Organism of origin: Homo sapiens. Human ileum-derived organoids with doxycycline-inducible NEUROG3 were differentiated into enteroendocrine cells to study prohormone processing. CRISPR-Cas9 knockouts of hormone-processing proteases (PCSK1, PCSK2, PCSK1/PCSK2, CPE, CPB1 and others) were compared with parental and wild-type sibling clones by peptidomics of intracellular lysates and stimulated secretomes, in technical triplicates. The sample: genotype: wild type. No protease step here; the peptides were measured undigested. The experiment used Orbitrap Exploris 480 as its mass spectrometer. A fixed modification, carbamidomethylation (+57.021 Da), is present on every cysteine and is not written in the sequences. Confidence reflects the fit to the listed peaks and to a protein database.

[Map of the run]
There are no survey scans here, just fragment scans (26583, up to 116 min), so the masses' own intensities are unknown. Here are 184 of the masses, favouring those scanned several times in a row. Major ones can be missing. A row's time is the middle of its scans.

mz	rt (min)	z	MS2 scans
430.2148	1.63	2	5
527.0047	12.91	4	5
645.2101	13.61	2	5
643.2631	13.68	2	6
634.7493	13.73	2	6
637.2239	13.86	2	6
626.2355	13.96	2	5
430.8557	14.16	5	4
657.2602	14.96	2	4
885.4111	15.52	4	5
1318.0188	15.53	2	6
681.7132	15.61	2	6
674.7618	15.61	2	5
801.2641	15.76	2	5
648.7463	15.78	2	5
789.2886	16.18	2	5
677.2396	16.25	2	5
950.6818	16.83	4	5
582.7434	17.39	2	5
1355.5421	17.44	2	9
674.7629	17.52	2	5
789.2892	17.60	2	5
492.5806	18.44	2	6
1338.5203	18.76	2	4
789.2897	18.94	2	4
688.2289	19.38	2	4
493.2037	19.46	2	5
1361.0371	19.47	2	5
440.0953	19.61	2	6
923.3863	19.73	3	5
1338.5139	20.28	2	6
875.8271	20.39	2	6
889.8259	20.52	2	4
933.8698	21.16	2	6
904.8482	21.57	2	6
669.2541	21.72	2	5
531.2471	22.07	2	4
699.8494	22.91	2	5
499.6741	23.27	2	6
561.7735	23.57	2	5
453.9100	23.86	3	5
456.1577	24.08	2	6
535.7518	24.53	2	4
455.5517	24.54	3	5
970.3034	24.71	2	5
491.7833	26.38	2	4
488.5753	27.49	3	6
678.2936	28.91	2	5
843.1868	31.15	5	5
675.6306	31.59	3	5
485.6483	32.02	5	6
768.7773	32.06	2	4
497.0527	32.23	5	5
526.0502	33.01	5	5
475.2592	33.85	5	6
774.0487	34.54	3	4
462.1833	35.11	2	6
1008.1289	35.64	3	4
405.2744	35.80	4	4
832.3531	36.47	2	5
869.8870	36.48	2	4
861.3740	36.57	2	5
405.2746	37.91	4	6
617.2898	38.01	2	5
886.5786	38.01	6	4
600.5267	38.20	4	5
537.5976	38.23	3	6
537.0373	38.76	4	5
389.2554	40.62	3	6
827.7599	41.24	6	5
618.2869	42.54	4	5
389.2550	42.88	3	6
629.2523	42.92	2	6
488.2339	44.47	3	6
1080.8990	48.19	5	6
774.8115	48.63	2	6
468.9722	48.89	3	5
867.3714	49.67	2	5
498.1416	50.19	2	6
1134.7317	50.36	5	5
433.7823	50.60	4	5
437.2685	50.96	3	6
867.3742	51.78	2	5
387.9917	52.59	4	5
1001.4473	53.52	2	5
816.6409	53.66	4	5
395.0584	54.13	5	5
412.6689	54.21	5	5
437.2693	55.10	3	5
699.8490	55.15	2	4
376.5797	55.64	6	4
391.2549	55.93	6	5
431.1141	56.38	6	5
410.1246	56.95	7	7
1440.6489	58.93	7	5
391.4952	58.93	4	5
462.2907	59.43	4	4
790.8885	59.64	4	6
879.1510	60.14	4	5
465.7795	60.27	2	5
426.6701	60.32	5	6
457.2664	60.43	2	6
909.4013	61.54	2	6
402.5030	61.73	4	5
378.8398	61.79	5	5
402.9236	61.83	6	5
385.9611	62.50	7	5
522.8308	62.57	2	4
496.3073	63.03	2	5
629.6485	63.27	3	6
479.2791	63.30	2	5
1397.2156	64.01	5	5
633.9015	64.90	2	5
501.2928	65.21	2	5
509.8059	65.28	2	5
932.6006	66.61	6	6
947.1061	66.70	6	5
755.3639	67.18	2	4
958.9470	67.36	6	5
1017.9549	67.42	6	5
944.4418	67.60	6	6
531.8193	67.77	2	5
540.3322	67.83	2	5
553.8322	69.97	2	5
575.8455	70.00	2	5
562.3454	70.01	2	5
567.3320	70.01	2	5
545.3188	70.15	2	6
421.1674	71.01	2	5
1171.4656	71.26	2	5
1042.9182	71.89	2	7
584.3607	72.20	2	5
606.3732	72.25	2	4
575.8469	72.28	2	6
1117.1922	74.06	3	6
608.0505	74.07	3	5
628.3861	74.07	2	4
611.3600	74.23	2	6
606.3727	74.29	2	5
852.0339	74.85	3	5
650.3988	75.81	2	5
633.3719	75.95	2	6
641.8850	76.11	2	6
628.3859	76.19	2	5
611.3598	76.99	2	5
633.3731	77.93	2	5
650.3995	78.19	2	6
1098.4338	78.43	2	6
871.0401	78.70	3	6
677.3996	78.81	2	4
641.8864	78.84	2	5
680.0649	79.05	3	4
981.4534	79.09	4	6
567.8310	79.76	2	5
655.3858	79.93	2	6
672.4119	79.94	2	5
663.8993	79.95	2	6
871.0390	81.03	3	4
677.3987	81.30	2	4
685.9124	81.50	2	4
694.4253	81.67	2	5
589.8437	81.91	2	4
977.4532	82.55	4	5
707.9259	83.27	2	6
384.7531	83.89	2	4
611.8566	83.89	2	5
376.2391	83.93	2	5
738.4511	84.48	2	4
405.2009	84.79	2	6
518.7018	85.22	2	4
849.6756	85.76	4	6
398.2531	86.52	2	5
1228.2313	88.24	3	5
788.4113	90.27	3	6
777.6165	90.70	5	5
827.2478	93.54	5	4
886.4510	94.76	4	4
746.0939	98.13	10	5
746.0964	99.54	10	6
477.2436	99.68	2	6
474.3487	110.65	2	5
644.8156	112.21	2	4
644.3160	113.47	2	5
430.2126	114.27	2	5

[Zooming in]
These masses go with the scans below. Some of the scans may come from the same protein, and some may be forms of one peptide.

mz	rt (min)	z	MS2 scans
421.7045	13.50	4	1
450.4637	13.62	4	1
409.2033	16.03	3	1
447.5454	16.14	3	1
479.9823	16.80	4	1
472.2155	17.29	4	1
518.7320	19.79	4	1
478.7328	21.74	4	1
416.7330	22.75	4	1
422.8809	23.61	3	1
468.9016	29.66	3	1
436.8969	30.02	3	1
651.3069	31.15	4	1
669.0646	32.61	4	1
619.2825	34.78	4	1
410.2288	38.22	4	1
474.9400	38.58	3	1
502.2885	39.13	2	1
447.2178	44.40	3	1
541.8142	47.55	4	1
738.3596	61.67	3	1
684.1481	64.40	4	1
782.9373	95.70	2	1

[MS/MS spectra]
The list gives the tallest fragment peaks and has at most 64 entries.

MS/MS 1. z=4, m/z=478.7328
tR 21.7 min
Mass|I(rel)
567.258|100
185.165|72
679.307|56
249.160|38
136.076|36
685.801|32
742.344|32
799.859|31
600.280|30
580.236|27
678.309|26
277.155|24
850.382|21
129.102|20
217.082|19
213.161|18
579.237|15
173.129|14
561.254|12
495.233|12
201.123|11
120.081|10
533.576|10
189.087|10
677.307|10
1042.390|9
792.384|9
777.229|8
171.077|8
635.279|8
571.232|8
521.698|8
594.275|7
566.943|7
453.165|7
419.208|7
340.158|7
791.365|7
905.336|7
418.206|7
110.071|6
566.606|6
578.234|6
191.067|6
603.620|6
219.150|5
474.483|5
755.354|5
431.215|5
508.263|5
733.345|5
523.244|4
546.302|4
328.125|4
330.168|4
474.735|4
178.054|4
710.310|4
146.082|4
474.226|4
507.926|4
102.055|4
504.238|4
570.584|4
Annotated peaks:
* 102.055 = E immonium
* 110.071 = H immonium
* 173.129 = internal VT-28
* 185.165 = a2
* 189.087 = internal TD-28
* 191.067 = y2
* 201.123 = internal VT
* 213.161 = b2
* 217.082 = internal TD
* 328.125 = y3
* 330.168 = internal TDL
* 431.215 = internal TDLT
* 453.165 = y7^2+
* 474.226 = precursor-18^4+
* 474.483 = precursor-17^4+
* 474.735 = precursor-17^4+ isotope
* 495.233 = y12^3+
* 521.698 = y8^2+
* 533.576 = y13^3+
* 567.258 = y14^3+
* 571.232 = y9^2+
* 600.280 = y15^3+
* 635.279 = y10^2+
* 685.801 = y11^2+
* 733.345 = y12-18^2+
* 742.344 = y12^2+
* 777.229 = y6
* 799.859 = y13^2+
* 850.382 = y14^2+
* 905.336 = y7
* 1042.390 = y8
Suggested sequence: LVTDLTKVHKECCHGD (0.99)

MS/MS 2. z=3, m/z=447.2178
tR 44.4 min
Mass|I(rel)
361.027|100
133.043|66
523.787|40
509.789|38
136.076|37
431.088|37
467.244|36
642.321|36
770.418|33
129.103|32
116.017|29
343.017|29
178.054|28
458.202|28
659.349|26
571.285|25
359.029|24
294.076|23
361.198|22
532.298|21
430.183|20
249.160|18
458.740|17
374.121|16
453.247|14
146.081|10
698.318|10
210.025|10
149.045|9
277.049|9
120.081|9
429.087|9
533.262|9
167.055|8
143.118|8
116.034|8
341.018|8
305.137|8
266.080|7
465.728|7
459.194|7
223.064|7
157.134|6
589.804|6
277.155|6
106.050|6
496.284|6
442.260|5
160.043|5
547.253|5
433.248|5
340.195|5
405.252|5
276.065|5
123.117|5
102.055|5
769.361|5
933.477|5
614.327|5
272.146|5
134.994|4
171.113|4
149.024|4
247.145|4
Annotated peaks:
* 116.034 = y1-18
* 133.043 = C(cam) immonium
* 136.076 = Y immonium
* 276.065 = y2-18
* 294.076 = y2
* 405.252 = internal KYI
* 458.202 = b4
* 467.244 = b8^2+
* 523.787 = b9^2+
* 571.285 = b5
* 614.327 = a6
* 642.321 = b6
* 698.318 = y5
* 769.361 = y6
* 770.418 = b7
* 933.477 = b8
Suggested sequence: DRADLAKYICD (0.99)

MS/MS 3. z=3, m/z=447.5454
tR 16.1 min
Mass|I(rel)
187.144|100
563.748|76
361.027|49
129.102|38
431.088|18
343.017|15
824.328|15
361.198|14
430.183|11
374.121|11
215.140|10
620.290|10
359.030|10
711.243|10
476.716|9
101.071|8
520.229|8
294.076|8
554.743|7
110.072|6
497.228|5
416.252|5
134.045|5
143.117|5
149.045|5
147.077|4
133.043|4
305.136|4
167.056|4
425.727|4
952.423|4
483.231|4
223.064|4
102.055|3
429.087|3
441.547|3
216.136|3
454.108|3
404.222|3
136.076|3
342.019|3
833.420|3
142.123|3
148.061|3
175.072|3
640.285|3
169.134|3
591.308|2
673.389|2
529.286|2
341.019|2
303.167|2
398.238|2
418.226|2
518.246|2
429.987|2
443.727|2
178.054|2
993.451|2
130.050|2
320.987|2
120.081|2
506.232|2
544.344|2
Annotated peaks:
* 102.055 = E immonium
* 133.043 = C(cam) immonium
* 134.045 = y1
* 147.077 = internal SS-28
* 175.072 = internal SS
* 187.144 = a2
* 215.140 = b2
* 216.136 = internal SK
* 294.076 = y2
* 303.167 = internal SSK
* 416.252 = internal ISSK
* 454.108 = y3
* 476.716 = y7^2+
* 520.229 = y8^2+
* 554.743 = y9-18^2+
* 563.748 = y9^2+
* 620.290 = y10^2+
* 711.243 = y5
* 824.328 = y6
* 952.423 = y7
Suggested sequence: TISSKLKECCD (0.99)

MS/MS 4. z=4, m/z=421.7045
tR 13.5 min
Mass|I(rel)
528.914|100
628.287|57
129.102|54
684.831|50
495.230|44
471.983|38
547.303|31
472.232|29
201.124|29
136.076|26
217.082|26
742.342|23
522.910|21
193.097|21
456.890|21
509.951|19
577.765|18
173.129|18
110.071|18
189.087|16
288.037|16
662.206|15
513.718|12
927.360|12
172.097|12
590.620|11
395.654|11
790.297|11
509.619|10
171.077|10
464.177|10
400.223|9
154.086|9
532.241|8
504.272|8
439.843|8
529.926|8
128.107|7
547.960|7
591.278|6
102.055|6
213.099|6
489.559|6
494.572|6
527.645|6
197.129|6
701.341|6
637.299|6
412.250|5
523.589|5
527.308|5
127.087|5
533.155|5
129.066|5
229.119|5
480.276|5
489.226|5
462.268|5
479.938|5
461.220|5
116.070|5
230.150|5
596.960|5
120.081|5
Annotated peaks:
* 102.055 = E immonium
* 110.071 = H immonium
* 173.129 = a2
* 189.087 = internal TD-28
* 201.124 = b2
* 213.099 = y2
* 217.082 = internal TD
* 229.119 = internal DL
* 230.150 = internal TK
* 395.654 = y6^2+
* 456.890 = y11^3+
* 464.177 = y7^2+
* 495.230 = y12^3+
* 513.718 = y8^2+
* 528.914 = y13^3+
* 533.155 = y4
* 577.765 = y9^2+
* 628.287 = y10^2+
* 662.206 = y5
* 684.831 = y11^2+
* 742.342 = y12^2+
* 790.297 = y6
* 927.360 = y7
Suggested sequence: VTDLTKVHKECCHG (0.99)

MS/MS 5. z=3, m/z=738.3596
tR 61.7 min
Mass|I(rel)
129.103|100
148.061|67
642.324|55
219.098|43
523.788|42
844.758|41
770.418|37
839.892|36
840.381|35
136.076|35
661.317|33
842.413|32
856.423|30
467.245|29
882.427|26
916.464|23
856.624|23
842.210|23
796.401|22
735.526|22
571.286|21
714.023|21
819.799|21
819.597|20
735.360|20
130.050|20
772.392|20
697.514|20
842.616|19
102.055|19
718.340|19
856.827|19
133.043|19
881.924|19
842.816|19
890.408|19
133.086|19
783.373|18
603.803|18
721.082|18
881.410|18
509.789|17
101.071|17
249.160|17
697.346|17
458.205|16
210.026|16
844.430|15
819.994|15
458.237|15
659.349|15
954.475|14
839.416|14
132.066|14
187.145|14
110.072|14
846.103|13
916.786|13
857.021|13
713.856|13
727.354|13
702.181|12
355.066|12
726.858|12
Against scan 2, this peptide measures about 873.43 Da heavier. The peaks in common include that scan's b4, b5, b6, b7, b8^2+ and b9^2+.
Annotated peaks:
* 101.071 = Q immonium
* 129.103 = y1-18
* 133.043 = C(cam) immonium
* 136.076 = Y immonium
* 458.205 = b4
* 458.237 = b8-18^2+
* 467.245 = b8^2+
* 523.788 = b9^2+
* 571.286 = b5
* 603.803 = b10^2+
* 642.324 = b6
* 661.317 = b11^2+
* 718.340 = b12^2+
* 770.418 = b7
* 890.408 = b15^2+
* 916.464 = b8-17
Suggested sequence: DRADLAKYICDNQDTISSK (0.98)

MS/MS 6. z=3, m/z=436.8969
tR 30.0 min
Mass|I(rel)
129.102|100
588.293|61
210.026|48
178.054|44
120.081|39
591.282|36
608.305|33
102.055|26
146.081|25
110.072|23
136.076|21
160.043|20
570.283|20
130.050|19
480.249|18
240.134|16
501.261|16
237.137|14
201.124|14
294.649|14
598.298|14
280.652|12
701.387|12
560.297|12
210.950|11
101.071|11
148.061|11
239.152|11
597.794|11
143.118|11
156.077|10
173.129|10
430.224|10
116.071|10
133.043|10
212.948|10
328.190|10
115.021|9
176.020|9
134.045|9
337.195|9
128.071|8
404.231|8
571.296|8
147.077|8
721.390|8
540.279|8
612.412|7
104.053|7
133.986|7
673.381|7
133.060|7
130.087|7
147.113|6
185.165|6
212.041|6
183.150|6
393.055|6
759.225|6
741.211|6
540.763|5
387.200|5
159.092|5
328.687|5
Annotated peaks:
* 101.071 = Q immonium
* 102.055 = E immonium
* 120.081 = F immonium
* 130.050 = y1-18
* 133.043 = C(cam) immonium
* 148.061 = y1
* 294.649 = b5^2+
* 404.231 = internal QKF
* 430.224 = b3
* 480.249 = y4
* 501.261 = b4
* 560.297 = a5
* 570.283 = b5-18
* 588.293 = b5
* 591.282 = y5-17
* 598.298 = y10^2+
* 608.305 = y5
* 721.390 = y6
Suggested sequence: LRCASIQKFGE (0.99)

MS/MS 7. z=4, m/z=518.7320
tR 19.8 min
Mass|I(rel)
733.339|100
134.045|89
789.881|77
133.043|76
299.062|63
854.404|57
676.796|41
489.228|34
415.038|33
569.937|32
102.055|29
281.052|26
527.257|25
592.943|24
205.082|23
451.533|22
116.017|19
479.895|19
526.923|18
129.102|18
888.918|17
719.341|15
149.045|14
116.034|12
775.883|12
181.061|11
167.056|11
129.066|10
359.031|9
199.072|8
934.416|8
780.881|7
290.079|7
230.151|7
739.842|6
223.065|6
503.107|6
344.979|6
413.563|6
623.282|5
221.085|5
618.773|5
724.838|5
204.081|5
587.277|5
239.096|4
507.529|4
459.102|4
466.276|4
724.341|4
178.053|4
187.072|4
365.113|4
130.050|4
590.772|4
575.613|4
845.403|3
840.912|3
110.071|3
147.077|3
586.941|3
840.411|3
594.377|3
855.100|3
Annotated peaks:
* 102.055 = E immonium
* 110.071 = H immonium
* 116.034 = y1-18
* 133.043 = C(cam) immonium
* 134.045 = y1
* 187.072 = y2-18
* 205.082 = y2
* 230.151 = b2
* 290.079 = internal EC
* 365.113 = y3
* 451.533 = b11^3+
* 466.276 = b4
* 489.228 = b12^3+
* 526.923 = b13^3+
* 527.257 = b13^3+ isotope
* 569.937 = b14^3+
* 590.772 = b9^2+
* 594.377 = b5
* 623.282 = b15^3+
* 676.796 = b11^2+
* 724.341 = b12-18^2+
* 724.838 = b12-18^2+ isotope
* 733.339 = b12^2+
* 780.881 = b13-18^2+
* 789.881 = b13^2+
* 845.403 = b14-18^2+
* 854.404 = b14^2+
* 934.416 = b15^2+
Suggested sequence: TKVHKECCHGDLLECAD (0.99)

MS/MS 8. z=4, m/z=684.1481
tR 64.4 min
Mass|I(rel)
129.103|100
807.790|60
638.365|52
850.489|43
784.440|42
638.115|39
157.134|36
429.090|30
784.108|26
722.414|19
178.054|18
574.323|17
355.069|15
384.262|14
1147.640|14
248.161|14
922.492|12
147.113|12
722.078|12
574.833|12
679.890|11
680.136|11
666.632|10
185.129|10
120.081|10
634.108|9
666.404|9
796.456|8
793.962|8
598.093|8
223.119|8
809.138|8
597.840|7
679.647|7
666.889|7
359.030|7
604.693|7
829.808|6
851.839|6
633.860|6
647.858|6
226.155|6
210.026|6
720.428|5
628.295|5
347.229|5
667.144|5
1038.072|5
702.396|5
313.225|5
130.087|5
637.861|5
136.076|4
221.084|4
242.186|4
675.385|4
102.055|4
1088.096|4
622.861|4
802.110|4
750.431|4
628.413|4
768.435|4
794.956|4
Annotated peaks:
* 102.055 = E immonium
* 120.081 = F immonium
* 129.103 = y1-18
* 130.087 = y1-17
* 147.113 = y1
* 157.134 = a2
* 185.129 = b2
* 226.155 = internal PK
* 242.186 = internal LK
* 248.161 = y2
* 313.225 = b3
* 347.229 = y3
* 384.262 = b4
* 574.323 = y10^2+
* 604.693 = b16^3+
* 638.115 = y22^4+
* 638.365 = y22^4+ isotope
* 647.858 = y11^2+
* 679.647 = precursor-18^4+
* 679.890 = precursor-17^4+
* 680.136 = precursor-17^4+ isotope
* 720.428 = b13^2+
* 722.078 = y19^3+
* 722.414 = y6
* 784.108 = y20^3+
* 784.440 = y20^3+ isotope
* 793.962 = b14^2+
* 796.456 = b21^3+
* 807.790 = y21^3+
* 850.489 = y22^3+
* 922.492 = y8
* 1147.640 = y10
Suggested sequence: ALKAWSVARLSQKFPKAEFVEVTK (0.90)

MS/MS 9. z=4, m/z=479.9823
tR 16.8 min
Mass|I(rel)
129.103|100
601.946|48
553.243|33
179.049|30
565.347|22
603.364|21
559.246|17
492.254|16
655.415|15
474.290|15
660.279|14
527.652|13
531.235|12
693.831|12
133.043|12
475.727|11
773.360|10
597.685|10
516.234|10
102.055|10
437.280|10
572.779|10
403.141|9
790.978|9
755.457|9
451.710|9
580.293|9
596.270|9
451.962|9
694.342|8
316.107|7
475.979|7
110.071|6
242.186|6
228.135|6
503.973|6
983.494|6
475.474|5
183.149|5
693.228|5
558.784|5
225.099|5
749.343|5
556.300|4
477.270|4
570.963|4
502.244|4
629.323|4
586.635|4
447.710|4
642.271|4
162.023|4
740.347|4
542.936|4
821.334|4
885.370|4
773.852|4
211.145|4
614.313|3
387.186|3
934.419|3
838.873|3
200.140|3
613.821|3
Annotated peaks:
* 102.055 = E immonium
* 110.071 = H immonium
* 133.043 = C(cam) immonium
* 179.049 = y1
* 242.186 = b2
* 316.107 = y2
* 387.186 = y6^2+
* 403.141 = y3
* 451.710 = y14^4+
* 451.962 = y14^4+ isotope
* 475.474 = precursor-18^4+
* 475.727 = precursor-17^4+
* 475.979 = precursor-17^4+ isotope
* 492.254 = y8^2+
* 516.234 = b8^2+
* 531.235 = y4
* 556.300 = y9^2+
* 559.246 = y13^3+
* 572.779 = b9^2+
* 580.293 = b14^3+
* 601.946 = y14^3+
* 613.821 = y10^2+
* 629.323 = b10^2+
* 642.271 = y5-18
* 660.279 = y5
* 693.831 = b11^2+
* 773.360 = y6
* 773.852 = y12^2+
* 934.419 = b7
* 983.494 = y8
Suggested sequence: LKECCDKPLLEKSHC (0.99)

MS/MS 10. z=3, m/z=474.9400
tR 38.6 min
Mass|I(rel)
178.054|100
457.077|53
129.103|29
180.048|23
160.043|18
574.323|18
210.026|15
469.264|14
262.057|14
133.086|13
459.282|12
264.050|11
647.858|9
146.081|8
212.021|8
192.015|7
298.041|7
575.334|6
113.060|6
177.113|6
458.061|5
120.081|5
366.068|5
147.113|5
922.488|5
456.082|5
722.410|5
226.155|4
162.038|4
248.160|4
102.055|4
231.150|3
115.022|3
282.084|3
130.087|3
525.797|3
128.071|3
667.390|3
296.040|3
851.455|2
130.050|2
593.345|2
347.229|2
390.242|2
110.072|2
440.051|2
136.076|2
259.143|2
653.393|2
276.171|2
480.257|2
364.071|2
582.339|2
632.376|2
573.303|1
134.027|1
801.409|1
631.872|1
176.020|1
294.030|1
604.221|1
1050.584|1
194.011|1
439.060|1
Against scan 8, the neutral mass is about 1310.77 Da lighter. Recurring here: scan 8's y1, y2, y3, y6, y8, y10^2+ and y11^2+.
Annotated peaks:
* 102.055 = E immonium
* 120.081 = F immonium
* 129.103 = y1-18
* 130.087 = y1-17
* 147.113 = y1
* 248.160 = y2
* 259.143 = b2-17
* 276.171 = b2
* 347.229 = y3
* 469.264 = precursor-17^3+
* 525.797 = y9^2+
* 574.323 = y10^2+
* 647.858 = y11^2+
* 722.410 = y6
* 851.455 = y7
* 922.488 = y8
* 1050.584 = y9
Suggested sequence: KFPKAEFVEVTK (0.99)

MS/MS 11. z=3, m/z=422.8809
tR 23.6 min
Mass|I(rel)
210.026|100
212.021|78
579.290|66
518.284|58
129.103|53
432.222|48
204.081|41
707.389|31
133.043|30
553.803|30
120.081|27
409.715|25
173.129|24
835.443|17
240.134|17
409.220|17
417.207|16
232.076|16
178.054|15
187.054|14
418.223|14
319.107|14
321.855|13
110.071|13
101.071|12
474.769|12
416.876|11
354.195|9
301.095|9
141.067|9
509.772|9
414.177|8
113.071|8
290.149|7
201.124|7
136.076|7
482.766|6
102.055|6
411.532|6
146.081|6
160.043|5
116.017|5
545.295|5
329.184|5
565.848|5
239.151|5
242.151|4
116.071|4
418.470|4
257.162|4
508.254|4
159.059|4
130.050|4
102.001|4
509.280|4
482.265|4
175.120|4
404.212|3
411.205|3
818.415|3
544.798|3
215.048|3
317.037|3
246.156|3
Annotated peaks:
* 101.071 = Q immonium
* 102.055 = E immonium
* 120.081 = F immonium
* 133.043 = a1
* 173.129 = internal SL-28
* 201.124 = internal SL
* 204.081 = a2
* 232.076 = b2
* 242.151 = internal LQ
* 246.156 = y2
* 257.162 = internal QK
* 290.149 = y5^2+
* 301.095 = b3-18
* 319.107 = b3
* 329.184 = internal SLQ
* 354.195 = y6^2+
* 409.220 = y7-18^2+
* 409.715 = y7-17^2+
* 414.177 = b4-18
* 416.876 = precursor-18^3+
* 417.207 = precursor-17^3+
* 418.223 = y7^2+
* 432.222 = y4
* 474.769 = y8^2+
* 509.280 = y9-18^2+
* 509.772 = y9-17^2+
* 518.284 = y9^2+
* 544.798 = y10-18^2+
* 545.295 = y10-17^2+
* 553.803 = y10^2+
* 579.290 = y5
* 707.389 = y6
* 818.415 = y7-17
* 835.443 = y7
Suggested sequence: CASLQKFGERA (0.50); CASIQKFGERA (0.50)

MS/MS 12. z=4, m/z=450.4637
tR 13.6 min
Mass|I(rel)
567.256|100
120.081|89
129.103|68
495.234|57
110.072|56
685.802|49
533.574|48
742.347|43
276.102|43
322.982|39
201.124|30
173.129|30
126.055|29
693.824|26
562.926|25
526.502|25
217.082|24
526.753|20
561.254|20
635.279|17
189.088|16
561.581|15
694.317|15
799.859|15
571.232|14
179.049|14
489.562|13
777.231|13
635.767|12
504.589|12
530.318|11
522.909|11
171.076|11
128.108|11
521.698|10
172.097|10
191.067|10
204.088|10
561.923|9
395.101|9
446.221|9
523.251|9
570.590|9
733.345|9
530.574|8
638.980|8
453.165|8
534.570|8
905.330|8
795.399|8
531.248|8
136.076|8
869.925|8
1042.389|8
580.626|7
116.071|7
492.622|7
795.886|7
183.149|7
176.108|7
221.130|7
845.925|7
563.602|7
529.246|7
Compared with scan 1, this peptide measures about 113.08 Da lighter. Shared peaks include that scan's y9^2+, y10^2+, y11^2+, y12^2+, y12^3+, y13^2+, y13^3+ and y14^3+.
Annotated peaks:
* 110.072 = H immonium
* 173.129 = a2
* 189.088 = internal TD-28
* 191.067 = y2
* 201.124 = b2
* 217.082 = internal TD
* 453.165 = y7^2+
* 495.234 = y12^3+
* 521.698 = y8^2+
* 533.574 = y13^3+
* 567.256 = y14^3+
* 571.232 = y9^2+
* 635.279 = y10^2+
* 685.802 = y11^2+
* 733.345 = y12-18^2+
* 742.347 = y12^2+
* 777.231 = y6
* 795.886 = b13-18^2+
* 799.859 = y13^2+
* 905.330 = y7
* 1042.389 = y8
Suggested sequence: VTDLTKVHKECCHGD (0.99)

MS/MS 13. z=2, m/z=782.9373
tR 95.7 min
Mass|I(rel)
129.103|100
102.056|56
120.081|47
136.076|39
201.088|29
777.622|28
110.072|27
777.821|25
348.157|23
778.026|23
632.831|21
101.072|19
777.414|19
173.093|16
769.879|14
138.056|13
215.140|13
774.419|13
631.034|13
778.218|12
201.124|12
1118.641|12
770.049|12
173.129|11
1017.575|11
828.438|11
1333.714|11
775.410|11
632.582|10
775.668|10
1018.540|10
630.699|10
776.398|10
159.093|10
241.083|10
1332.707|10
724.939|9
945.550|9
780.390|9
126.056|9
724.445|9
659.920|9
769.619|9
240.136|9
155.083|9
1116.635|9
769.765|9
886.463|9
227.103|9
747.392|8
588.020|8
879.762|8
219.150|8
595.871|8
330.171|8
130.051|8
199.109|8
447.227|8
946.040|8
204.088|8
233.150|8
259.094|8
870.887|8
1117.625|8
Annotated peaks:
* 102.056 = y1-18
* 120.081 = F immonium
* 173.093 = a2
* 201.088 = b2
* 215.140 = y2-18
* 233.150 = y2
* 330.171 = y3-18
* 348.157 = b3
* 447.227 = b4
* 774.419 = precursor-17^2+
* 886.463 = b8-18
* 1017.575 = b9
* 1116.635 = b10
* 1118.641 = y10
* 1332.707 = b12
* 1333.714 = b12 isotope
Suggested sequence: AEFVEVTKLVTDLT (0.90)

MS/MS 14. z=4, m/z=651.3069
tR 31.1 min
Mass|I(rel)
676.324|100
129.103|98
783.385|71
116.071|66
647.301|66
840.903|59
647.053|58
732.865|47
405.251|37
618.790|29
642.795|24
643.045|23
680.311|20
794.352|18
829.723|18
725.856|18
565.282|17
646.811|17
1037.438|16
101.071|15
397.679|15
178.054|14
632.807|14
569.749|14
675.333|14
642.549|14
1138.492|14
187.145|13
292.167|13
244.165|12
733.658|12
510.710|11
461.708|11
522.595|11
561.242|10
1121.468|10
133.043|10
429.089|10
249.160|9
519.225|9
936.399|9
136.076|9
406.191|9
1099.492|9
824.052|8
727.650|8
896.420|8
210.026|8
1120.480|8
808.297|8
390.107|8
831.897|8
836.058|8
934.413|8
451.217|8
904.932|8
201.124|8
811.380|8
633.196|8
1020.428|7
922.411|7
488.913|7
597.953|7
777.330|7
Annotated peaks:
* 101.071 = Q immonium
* 116.071 = y1
* 133.043 = C(cam) immonium
* 136.076 = Y immonium
* 201.124 = internal IS
* 244.165 = y2
* 292.167 = b2
* 390.107 = internal CDN
* 397.679 = b6^2+
* 405.251 = b3
* 451.217 = y11^3+
* 461.708 = b7^2+
* 488.913 = y12^3+
* 510.710 = b8-17^2+
* 519.225 = y4
* 522.595 = y13^3+
* 565.282 = b4
* 569.749 = b9^2+
* 632.807 = y10^2+
* 647.053 = precursor-17^4+
* 647.301 = precursor-17^4+ isotope
* 676.324 = y11^2+
* 680.311 = b5
* 732.865 = y12^2+
* 777.330 = b6-17
* 783.385 = y13^2+
* 794.352 = b6
* 808.297 = y6
* 829.723 = b20^3+
* 831.897 = y14-18^2+
* 840.903 = y14^2+
* 896.420 = y15-17^2+
* 904.932 = y15^2+
* 922.411 = b7
* 936.399 = y7
* 1037.438 = b8
* 1099.492 = y18^2+
* 1120.480 = b9-18
* 1121.468 = b9-17
* 1138.492 = b9
Suggested sequence: KYICDNQDTISSKLKECCDKP (0.99)

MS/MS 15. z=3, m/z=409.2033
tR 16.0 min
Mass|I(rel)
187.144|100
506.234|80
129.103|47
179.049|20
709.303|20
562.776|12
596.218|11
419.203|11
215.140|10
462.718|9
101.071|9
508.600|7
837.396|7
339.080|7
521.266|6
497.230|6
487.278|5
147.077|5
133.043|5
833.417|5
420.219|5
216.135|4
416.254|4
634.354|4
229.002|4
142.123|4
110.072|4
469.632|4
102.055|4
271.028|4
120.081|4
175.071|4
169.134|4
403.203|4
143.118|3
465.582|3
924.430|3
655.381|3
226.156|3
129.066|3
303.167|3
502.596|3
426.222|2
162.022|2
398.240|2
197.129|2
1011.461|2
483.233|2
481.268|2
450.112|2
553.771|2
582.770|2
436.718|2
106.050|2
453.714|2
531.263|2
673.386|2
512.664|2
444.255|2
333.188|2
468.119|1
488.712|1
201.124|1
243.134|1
Against scan 3, the neutral mass is about 115.03 Da lighter. Shared peaks include scan 3's b2. Shifted by that mass: scan 3's y2 to 179.049 (y1 here), y3 to 339.080 (y2 here), y5 to 596.218 (y4 here), y6 to 709.303 (y5 here), y7 to 837.396 (y6 here).
Annotated peaks:
* 102.055 = E immonium
* 133.043 = C(cam) immonium
* 147.077 = internal SS-28
* 175.071 = internal SS
* 179.049 = y1
* 187.144 = a2
* 197.129 = b2-18
* 201.124 = internal IS
* 215.140 = b2
* 216.135 = internal SK
* 303.167 = internal SSK
* 339.080 = y2
* 403.203 = precursor-18^3+
* 416.254 = internal ISSK
* 419.203 = y6^2+
* 450.112 = y3-18
* 453.714 = y7-18^2+
* 462.718 = y7^2+
* 468.119 = y3
* 497.230 = y8-18^2+
* 506.234 = y8^2+
* 531.263 = internal LKEC
* 553.771 = y9-18^2+
* 562.776 = y9^2+
* 596.218 = y4
* 709.303 = y5
* 837.396 = y6
* 924.430 = y7
* 1011.461 = y8
Suggested sequence: TISSKLKECC (0.99)

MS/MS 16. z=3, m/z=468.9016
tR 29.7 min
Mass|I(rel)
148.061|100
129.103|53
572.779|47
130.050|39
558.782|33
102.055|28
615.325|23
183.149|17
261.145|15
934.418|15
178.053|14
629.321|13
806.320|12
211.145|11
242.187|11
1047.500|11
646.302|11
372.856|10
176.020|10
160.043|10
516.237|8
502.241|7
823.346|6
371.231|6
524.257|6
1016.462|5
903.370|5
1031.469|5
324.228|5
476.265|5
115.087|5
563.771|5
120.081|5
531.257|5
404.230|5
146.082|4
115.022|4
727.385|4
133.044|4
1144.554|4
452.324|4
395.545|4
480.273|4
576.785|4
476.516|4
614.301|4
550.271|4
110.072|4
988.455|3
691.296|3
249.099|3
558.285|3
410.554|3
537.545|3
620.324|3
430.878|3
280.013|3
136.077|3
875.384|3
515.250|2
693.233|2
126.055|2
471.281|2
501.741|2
Compared with scan 9, the neutral mass is about 512.22 Da lighter. Recurring here: scan 9's b2, b7, b8^2+, b9^2+ and b10^2+. Moved by the same mass: scan 9's y5 to 148.061 (y1 here), y6 to 261.145 (y2 here), y8 to 471.281 (y4 here).
Annotated peaks:
* 102.055 = E immonium
* 130.050 = y1-18
* 133.044 = C(cam) immonium
* 148.061 = y1
* 183.149 = internal PL-28
* 211.145 = internal PL
* 242.187 = b2
* 261.145 = y2
* 324.228 = internal PLL
* 371.231 = b3
* 452.324 = internal KPLL
* 471.281 = y4
* 516.237 = b8^2+
* 531.257 = b4
* 563.771 = b9-18^2+
* 572.779 = b9^2+
* 620.324 = b10-18^2+
* 629.321 = b10^2+
* 646.302 = y10^2+
* 691.296 = b5
* 806.320 = b6
* 934.418 = b7
* 1016.462 = y8-18
* 1031.469 = b8
* 1144.554 = b9
Suggested sequence: LKECCDKPLLE (0.99)

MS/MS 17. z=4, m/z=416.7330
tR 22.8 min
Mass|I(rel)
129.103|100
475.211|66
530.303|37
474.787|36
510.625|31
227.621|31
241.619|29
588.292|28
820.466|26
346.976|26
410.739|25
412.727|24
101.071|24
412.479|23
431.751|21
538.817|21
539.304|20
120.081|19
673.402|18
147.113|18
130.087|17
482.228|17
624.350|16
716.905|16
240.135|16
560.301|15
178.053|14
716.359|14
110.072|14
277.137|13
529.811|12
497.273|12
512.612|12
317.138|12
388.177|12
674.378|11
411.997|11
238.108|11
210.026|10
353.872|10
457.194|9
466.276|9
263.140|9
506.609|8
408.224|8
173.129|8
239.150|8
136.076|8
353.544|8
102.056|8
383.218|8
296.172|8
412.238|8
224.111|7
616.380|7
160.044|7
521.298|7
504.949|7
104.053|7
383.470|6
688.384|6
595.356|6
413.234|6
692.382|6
Annotated peaks:
* 101.071 = Q immonium
* 102.056 = E immonium
* 120.081 = F immonium
* 129.103 = y1-18
* 130.087 = y1-17
* 147.113 = y1
* 238.108 = b4^2+
* 317.138 = b2
* 388.177 = b3
* 410.739 = y7^2+
* 412.479 = precursor-17^4+
* 412.727 = precursor-17^4+ isotope
* 457.194 = b4-18
* 466.276 = y8-17^2+
* 474.787 = y8^2+
* 475.211 = b4
* 506.609 = b13^3+
* 529.811 = y9-18^2+
* 530.303 = y9-17^2+
* 538.817 = y9^2+
* 560.301 = a5
* 588.292 = b5
* 595.356 = y10^2+
* 616.380 = y5
* 673.402 = y6
* 716.359 = b6
* 820.466 = y7
Suggested sequence: RCASIQKFGERALK (0.99)

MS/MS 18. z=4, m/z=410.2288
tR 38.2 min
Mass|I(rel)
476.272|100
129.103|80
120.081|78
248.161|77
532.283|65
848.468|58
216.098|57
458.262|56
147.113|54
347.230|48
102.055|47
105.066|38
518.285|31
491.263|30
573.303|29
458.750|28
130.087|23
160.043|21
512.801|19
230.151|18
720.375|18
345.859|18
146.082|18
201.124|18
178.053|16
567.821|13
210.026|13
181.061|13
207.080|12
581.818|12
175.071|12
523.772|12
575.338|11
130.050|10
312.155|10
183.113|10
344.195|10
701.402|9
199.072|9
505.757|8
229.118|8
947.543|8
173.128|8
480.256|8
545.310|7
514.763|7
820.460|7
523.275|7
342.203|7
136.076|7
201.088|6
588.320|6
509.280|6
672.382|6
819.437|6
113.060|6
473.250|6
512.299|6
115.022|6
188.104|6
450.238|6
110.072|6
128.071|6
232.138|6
Relative to scan 10, this peptide measures about 215.09 Da heavier. Shared peaks include that scan's y1, y2 and y3. Moved by the same mass: scan 10's b2 to 491.263 (b4 here).
Annotated peaks:
* 102.055 = E immonium
* 120.081 = F immonium
* 129.103 = y1-18
* 130.087 = y1-17
* 147.113 = y1
* 173.128 = internal VT-28
* 183.113 = internal VT-18
* 188.104 = a2
* 199.072 = b2-17
* 201.088 = internal AE
* 201.124 = internal VT
* 216.098 = b2
* 229.118 = internal VE
* 230.151 = y2-18
* 248.161 = y2
* 344.195 = b3
* 347.230 = y3
* 450.238 = b8-17^2+
* 458.262 = y4-18
* 458.750 = b8^2+
* 473.250 = b4-18
* 476.272 = y4
* 491.263 = b4
* 523.275 = b9-18^2+
* 523.772 = b9-17^2+
* 532.283 = b9^2+
* 573.303 = b10-17^2+
* 575.338 = y5
* 581.818 = b10^2+
* 588.320 = b5
Suggested sequence: SQKFPKAEFVEVTK (0.99)

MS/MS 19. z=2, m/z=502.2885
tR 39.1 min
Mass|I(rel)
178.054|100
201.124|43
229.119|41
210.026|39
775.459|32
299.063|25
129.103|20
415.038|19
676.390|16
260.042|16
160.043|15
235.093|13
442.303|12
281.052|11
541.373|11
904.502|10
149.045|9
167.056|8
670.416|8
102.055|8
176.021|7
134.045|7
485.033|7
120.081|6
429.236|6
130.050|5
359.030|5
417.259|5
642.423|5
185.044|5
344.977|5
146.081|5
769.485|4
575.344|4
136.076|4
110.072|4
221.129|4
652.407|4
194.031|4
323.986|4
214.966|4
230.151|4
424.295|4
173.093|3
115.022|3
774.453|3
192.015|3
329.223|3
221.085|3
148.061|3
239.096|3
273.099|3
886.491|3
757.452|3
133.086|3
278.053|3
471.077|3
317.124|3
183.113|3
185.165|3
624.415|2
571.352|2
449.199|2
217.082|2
Annotated peaks:
* 102.055 = E immonium
* 134.045 = y1
* 201.124 = a2
* 217.082 = y2-18
* 229.119 = b2
* 235.093 = y2
* 429.236 = b4
* 442.303 = internal VTKL
* 575.344 = y5
* 642.423 = a6
* 652.407 = b6-18
* 670.416 = b6
* 676.390 = y6
* 757.452 = y7-18
* 769.485 = b7
* 775.459 = y7
* 886.491 = y8-18
* 904.502 = y8
Suggested sequence: VEVTKLVTD (0.99)

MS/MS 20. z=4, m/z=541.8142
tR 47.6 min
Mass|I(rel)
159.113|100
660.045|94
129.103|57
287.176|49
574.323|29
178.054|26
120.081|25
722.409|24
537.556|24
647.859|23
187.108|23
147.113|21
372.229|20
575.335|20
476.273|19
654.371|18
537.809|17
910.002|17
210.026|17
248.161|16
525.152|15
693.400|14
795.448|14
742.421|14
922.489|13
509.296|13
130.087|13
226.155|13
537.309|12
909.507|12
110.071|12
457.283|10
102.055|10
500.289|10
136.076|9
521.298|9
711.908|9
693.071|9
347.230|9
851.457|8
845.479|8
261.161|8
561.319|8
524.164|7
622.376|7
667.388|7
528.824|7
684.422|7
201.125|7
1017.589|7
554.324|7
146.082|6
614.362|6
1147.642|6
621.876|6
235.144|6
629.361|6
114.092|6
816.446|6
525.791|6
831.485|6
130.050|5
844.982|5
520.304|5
Compared with scan 18, the neutral mass is about 526.34 Da heavier. Shared peaks include that scan's y1, y2, y3, y4 and y5. Shifted by that mass, divided by the ion's charge: scan 18's b4 to 1017.589 (b9 here), b9^2+ to 795.448 (b14^2+ here), b10^2+ to 844.982 (b15^2+ here).
Annotated peaks:
* 102.055 = E immonium
* 120.081 = F immonium
* 129.103 = y1-18
* 130.087 = y1-17
* 147.113 = y1
* 159.113 = a2
* 187.108 = b2
* 201.125 = internal LS
* 226.155 = internal PK
* 248.161 = y2
* 347.230 = y3
* 476.273 = y4
* 500.289 = b9-18^2+
* 509.296 = b9^2+
* 525.791 = y9^2+
* 537.309 = precursor-18^4+
* 537.556 = precursor-17^4+
* 537.809 = precursor-17^4+ isotope
* 574.323 = y10^2+
* 575.335 = y5
* 614.362 = b6
* 621.876 = b11^2+
* 622.376 = b11^2+ isotope
* 647.859 = y11^2+
* 660.045 = y17^3+
* 693.071 = y18^3+
* 693.400 = y18^3+ isotope
* 711.908 = y12^2+
* 722.409 = y6
* 742.421 = b7
* 795.448 = b14^2+
* 844.982 = b15^2+
* 845.479 = b15^2+ isotope
* 851.457 = y7
* 909.507 = b16^2+
* 910.002 = b16^2+ isotope
* 922.489 = y8
* 1017.589 = b9
* 1147.642 = y10
Suggested sequence: SVARLSQKFPKAEFVEVTK (0.90)

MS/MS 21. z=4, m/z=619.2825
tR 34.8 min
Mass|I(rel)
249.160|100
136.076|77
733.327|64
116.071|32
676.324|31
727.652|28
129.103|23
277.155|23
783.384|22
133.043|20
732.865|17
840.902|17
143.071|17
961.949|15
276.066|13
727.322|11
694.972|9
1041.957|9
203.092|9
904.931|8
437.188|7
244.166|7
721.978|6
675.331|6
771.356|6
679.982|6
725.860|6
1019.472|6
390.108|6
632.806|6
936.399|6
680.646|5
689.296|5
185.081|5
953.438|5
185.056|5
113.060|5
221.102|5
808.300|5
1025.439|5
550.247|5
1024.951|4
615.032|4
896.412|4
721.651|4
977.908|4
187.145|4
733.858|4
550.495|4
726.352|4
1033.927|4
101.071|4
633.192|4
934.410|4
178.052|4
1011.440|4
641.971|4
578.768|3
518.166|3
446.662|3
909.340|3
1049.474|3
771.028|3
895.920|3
Compared with scan 14, this peptide measures about 128.10 Da lighter. Shared peaks include scan 14's y6, y7, y10^2+, y11^2+, y12^2+, y13^2+, y14^2+ and y15^2+. Moved by the same mass: scan 14's b3 to 277.155 (b2 here), b4 to 437.188 (b3 here), b8 to 909.340 (b7 here).
Annotated peaks:
* 101.071 = Q immonium
* 116.071 = y1
* 133.043 = C(cam) immonium
* 136.076 = Y immonium
* 244.166 = y2
* 249.160 = a2
* 276.066 = internal CD
* 277.155 = b2
* 390.108 = internal CDN
* 437.188 = b3
* 518.166 = internal CDNQ
* 550.247 = y18^4+
* 550.495 = y18^4+ isotope
* 615.032 = precursor-17^4+
* 632.806 = y10^2+
* 676.324 = y11^2+
* 679.982 = y17^3+
* 732.865 = y12^2+
* 733.327 = y18^3+
* 771.028 = y19^3+
* 783.384 = y13^2+
* 808.300 = y6
* 840.902 = y14^2+
* 895.920 = y15-18^2+
* 896.412 = y15-17^2+
* 904.931 = y15^2+
* 909.340 = b7
* 936.399 = y7
* 953.438 = y16-17^2+
* 961.949 = y16^2+
* 1019.472 = y17^2+
* 1049.474 = y8
Suggested sequence: YICDNQDTISSKLKECCDKP (0.99)

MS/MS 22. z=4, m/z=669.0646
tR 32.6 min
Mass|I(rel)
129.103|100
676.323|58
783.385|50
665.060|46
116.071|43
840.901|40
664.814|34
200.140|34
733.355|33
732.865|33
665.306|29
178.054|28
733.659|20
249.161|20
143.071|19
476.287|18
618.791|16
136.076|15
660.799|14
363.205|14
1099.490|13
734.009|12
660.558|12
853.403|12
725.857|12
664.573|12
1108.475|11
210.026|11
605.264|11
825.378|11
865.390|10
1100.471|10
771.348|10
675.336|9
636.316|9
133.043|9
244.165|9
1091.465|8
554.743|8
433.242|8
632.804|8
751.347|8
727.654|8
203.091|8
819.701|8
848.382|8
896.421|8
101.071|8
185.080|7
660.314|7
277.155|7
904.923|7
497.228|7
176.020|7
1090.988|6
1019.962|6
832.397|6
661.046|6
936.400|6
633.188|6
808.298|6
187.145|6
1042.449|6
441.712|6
Compared with scan 14, the neutral mass is about 71.03 Da heavier. Recurring here: scan 14's y7, y10^2+, y11^2+, y12^2+, y13^2+, y14^2+, y15^2+ and y18^2+. Shifted by that mass: scan 14's b2 to 363.205 (b3 here), b3 to 476.287 (b4 here), b4 to 636.316 (b5 here), b5 to 751.347 (b6 here), b6 to 865.390 (b7 here).
Annotated peaks:
* 101.071 = Q immonium
* 116.071 = y1
* 133.043 = C(cam) immonium
* 136.076 = Y immonium
* 200.140 = b2
* 244.165 = y2
* 249.161 = internal YI-28
* 277.155 = internal YI
* 363.205 = b3
* 476.287 = b4
* 497.228 = b8^2+
* 554.743 = b9^2+
* 605.264 = b10^2+
* 632.804 = y10^2+
* 636.316 = b5
* 664.573 = precursor-18^4+
* 664.814 = precursor-17^4+
* 665.060 = precursor-17^4+ isotope
* 665.306 = precursor-17^4+ 2nd isotope
* 676.323 = y11^2+
* 732.865 = y12^2+
* 751.347 = b6
* 783.385 = y13^2+
* 808.298 = y6
* 825.378 = y20^3+
* 832.397 = y14-17^2+
* 840.901 = y14^2+
* 853.403 = b21^3+
* 865.390 = b7
* 896.421 = y15-17^2+
* 904.923 = y15^2+
* 936.400 = y7
* 1091.465 = b9-17
* 1099.490 = y18^2+
* 1108.475 = b9
Suggested sequence: AKYICDNQDTISSKLKECCDKP (0.99)

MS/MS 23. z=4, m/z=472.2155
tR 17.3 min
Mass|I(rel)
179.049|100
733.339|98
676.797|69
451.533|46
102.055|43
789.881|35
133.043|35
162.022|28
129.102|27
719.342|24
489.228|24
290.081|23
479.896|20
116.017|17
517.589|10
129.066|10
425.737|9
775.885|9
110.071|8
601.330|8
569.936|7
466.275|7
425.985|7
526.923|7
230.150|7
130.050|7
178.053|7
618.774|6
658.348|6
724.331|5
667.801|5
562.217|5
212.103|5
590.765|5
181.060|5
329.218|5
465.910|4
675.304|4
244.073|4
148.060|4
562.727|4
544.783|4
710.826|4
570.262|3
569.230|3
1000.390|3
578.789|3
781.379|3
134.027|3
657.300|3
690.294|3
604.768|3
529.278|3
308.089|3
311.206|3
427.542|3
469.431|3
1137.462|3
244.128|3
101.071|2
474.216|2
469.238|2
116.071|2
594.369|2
Against scan 7, the neutral mass is about 186.07 Da lighter. The peaks in common include scan 7's b9^2+, b11^2+, b11^3+, b12^2+, b12^3+, b13^2+, b13^3+ and b14^3+. Moved by the same mass: that scan's y3 to 179.049 (y1 here).
Annotated peaks:
* 102.055 = E immonium
* 110.071 = H immonium
* 133.043 = C(cam) immonium
* 179.049 = y1
* 230.150 = b2
* 290.081 = y2-18
* 308.089 = y2
* 311.206 = b3-18
* 329.218 = b3
* 451.533 = b11^3+
* 466.275 = b4
* 489.228 = b12^3+
* 526.923 = b13^3+
* 569.936 = b14^3+
* 590.765 = b9^2+
* 594.369 = b5
* 676.797 = b11^2+
* 724.331 = b12-18^2+
* 733.339 = b12^2+
* 789.881 = b13^2+
Suggested sequence: TKVHKECCHGDLLEC (0.99)

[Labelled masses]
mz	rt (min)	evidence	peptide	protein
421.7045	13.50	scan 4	VTDLTKVHKECCHG	ALB of Bos taurus, a contaminant
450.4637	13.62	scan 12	VTDLTKVHKECCHGD	ALB of Bos taurus, a contaminant
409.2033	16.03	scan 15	TISSKLKECC	ALB of Bos taurus, a contaminant
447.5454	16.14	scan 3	TISSKLKECCD	ALB of Bos taurus, a contaminant
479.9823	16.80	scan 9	LKECCDKPLLEKSHC	ALB of Bos taurus, a contaminant
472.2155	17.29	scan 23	TKVHKECCHGDLLEC	ALB of Bos taurus, a contaminant
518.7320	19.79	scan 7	TKVHKECCHGDLLECAD	ALB of Bos taurus, a contaminant
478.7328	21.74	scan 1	LVTDLTKVHKECCHGD	ALB of Bos taurus, a contaminant
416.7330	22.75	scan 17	RCASIQKFGERALK	ALB of Bos taurus, a contaminant
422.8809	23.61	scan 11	CASLQKFGERA (I or L uncertain)	ALB of Bos taurus, a contaminant
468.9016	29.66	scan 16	LKECCDKPLLE	ALB of Bos taurus, a contaminant
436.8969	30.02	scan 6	LRCASIQKFGE	ALB of Bos taurus, a contaminant
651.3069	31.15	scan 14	KYICDNQDTISSKLKECCDKP	ALB of Bos taurus, a contaminant
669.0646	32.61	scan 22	AKYICDNQDTISSKLKECCDKP	ALB of Bos taurus, a contaminant
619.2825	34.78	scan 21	YICDNQDTISSKLKECCDKP	ALB of Bos taurus, a contaminant
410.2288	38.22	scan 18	SQKFPKAEFVEVTK	ALB of Bos taurus, a contaminant
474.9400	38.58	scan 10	KFPKAEFVEVTK	ALB of Bos taurus, a contaminant
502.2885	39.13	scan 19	VEVTKLVTD	ALB of Bos taurus, a contaminant
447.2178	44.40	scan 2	DRADLAKYICD	ALB of Bos taurus, a contaminant
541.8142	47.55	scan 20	SVARLSQKFPKAEFVEVTK	ALB of Bos taurus, a contaminant
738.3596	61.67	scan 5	DRADLAKYICDNQDTISSK	ALB of Bos taurus, a contaminant
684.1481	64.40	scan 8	ALKAWSVARLSQKFPKAEFVEVTK	ALB of Bos taurus, a contaminant
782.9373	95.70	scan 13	AEFVEVTKLVTDLT	ALB of Bos taurus, a contaminant

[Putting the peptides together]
- Scans 1, 2, 3, 4, 5, 6, 7, 8, 9, 10, 11, 12, 13, 14, 15, 16, 17, 18, 19, 20, 21, 22 and 23: 23 peptides of Albumin (ALB, P02769, Bos taurus), a common contaminant. These scans cover residues 221-312 of its 607 residues.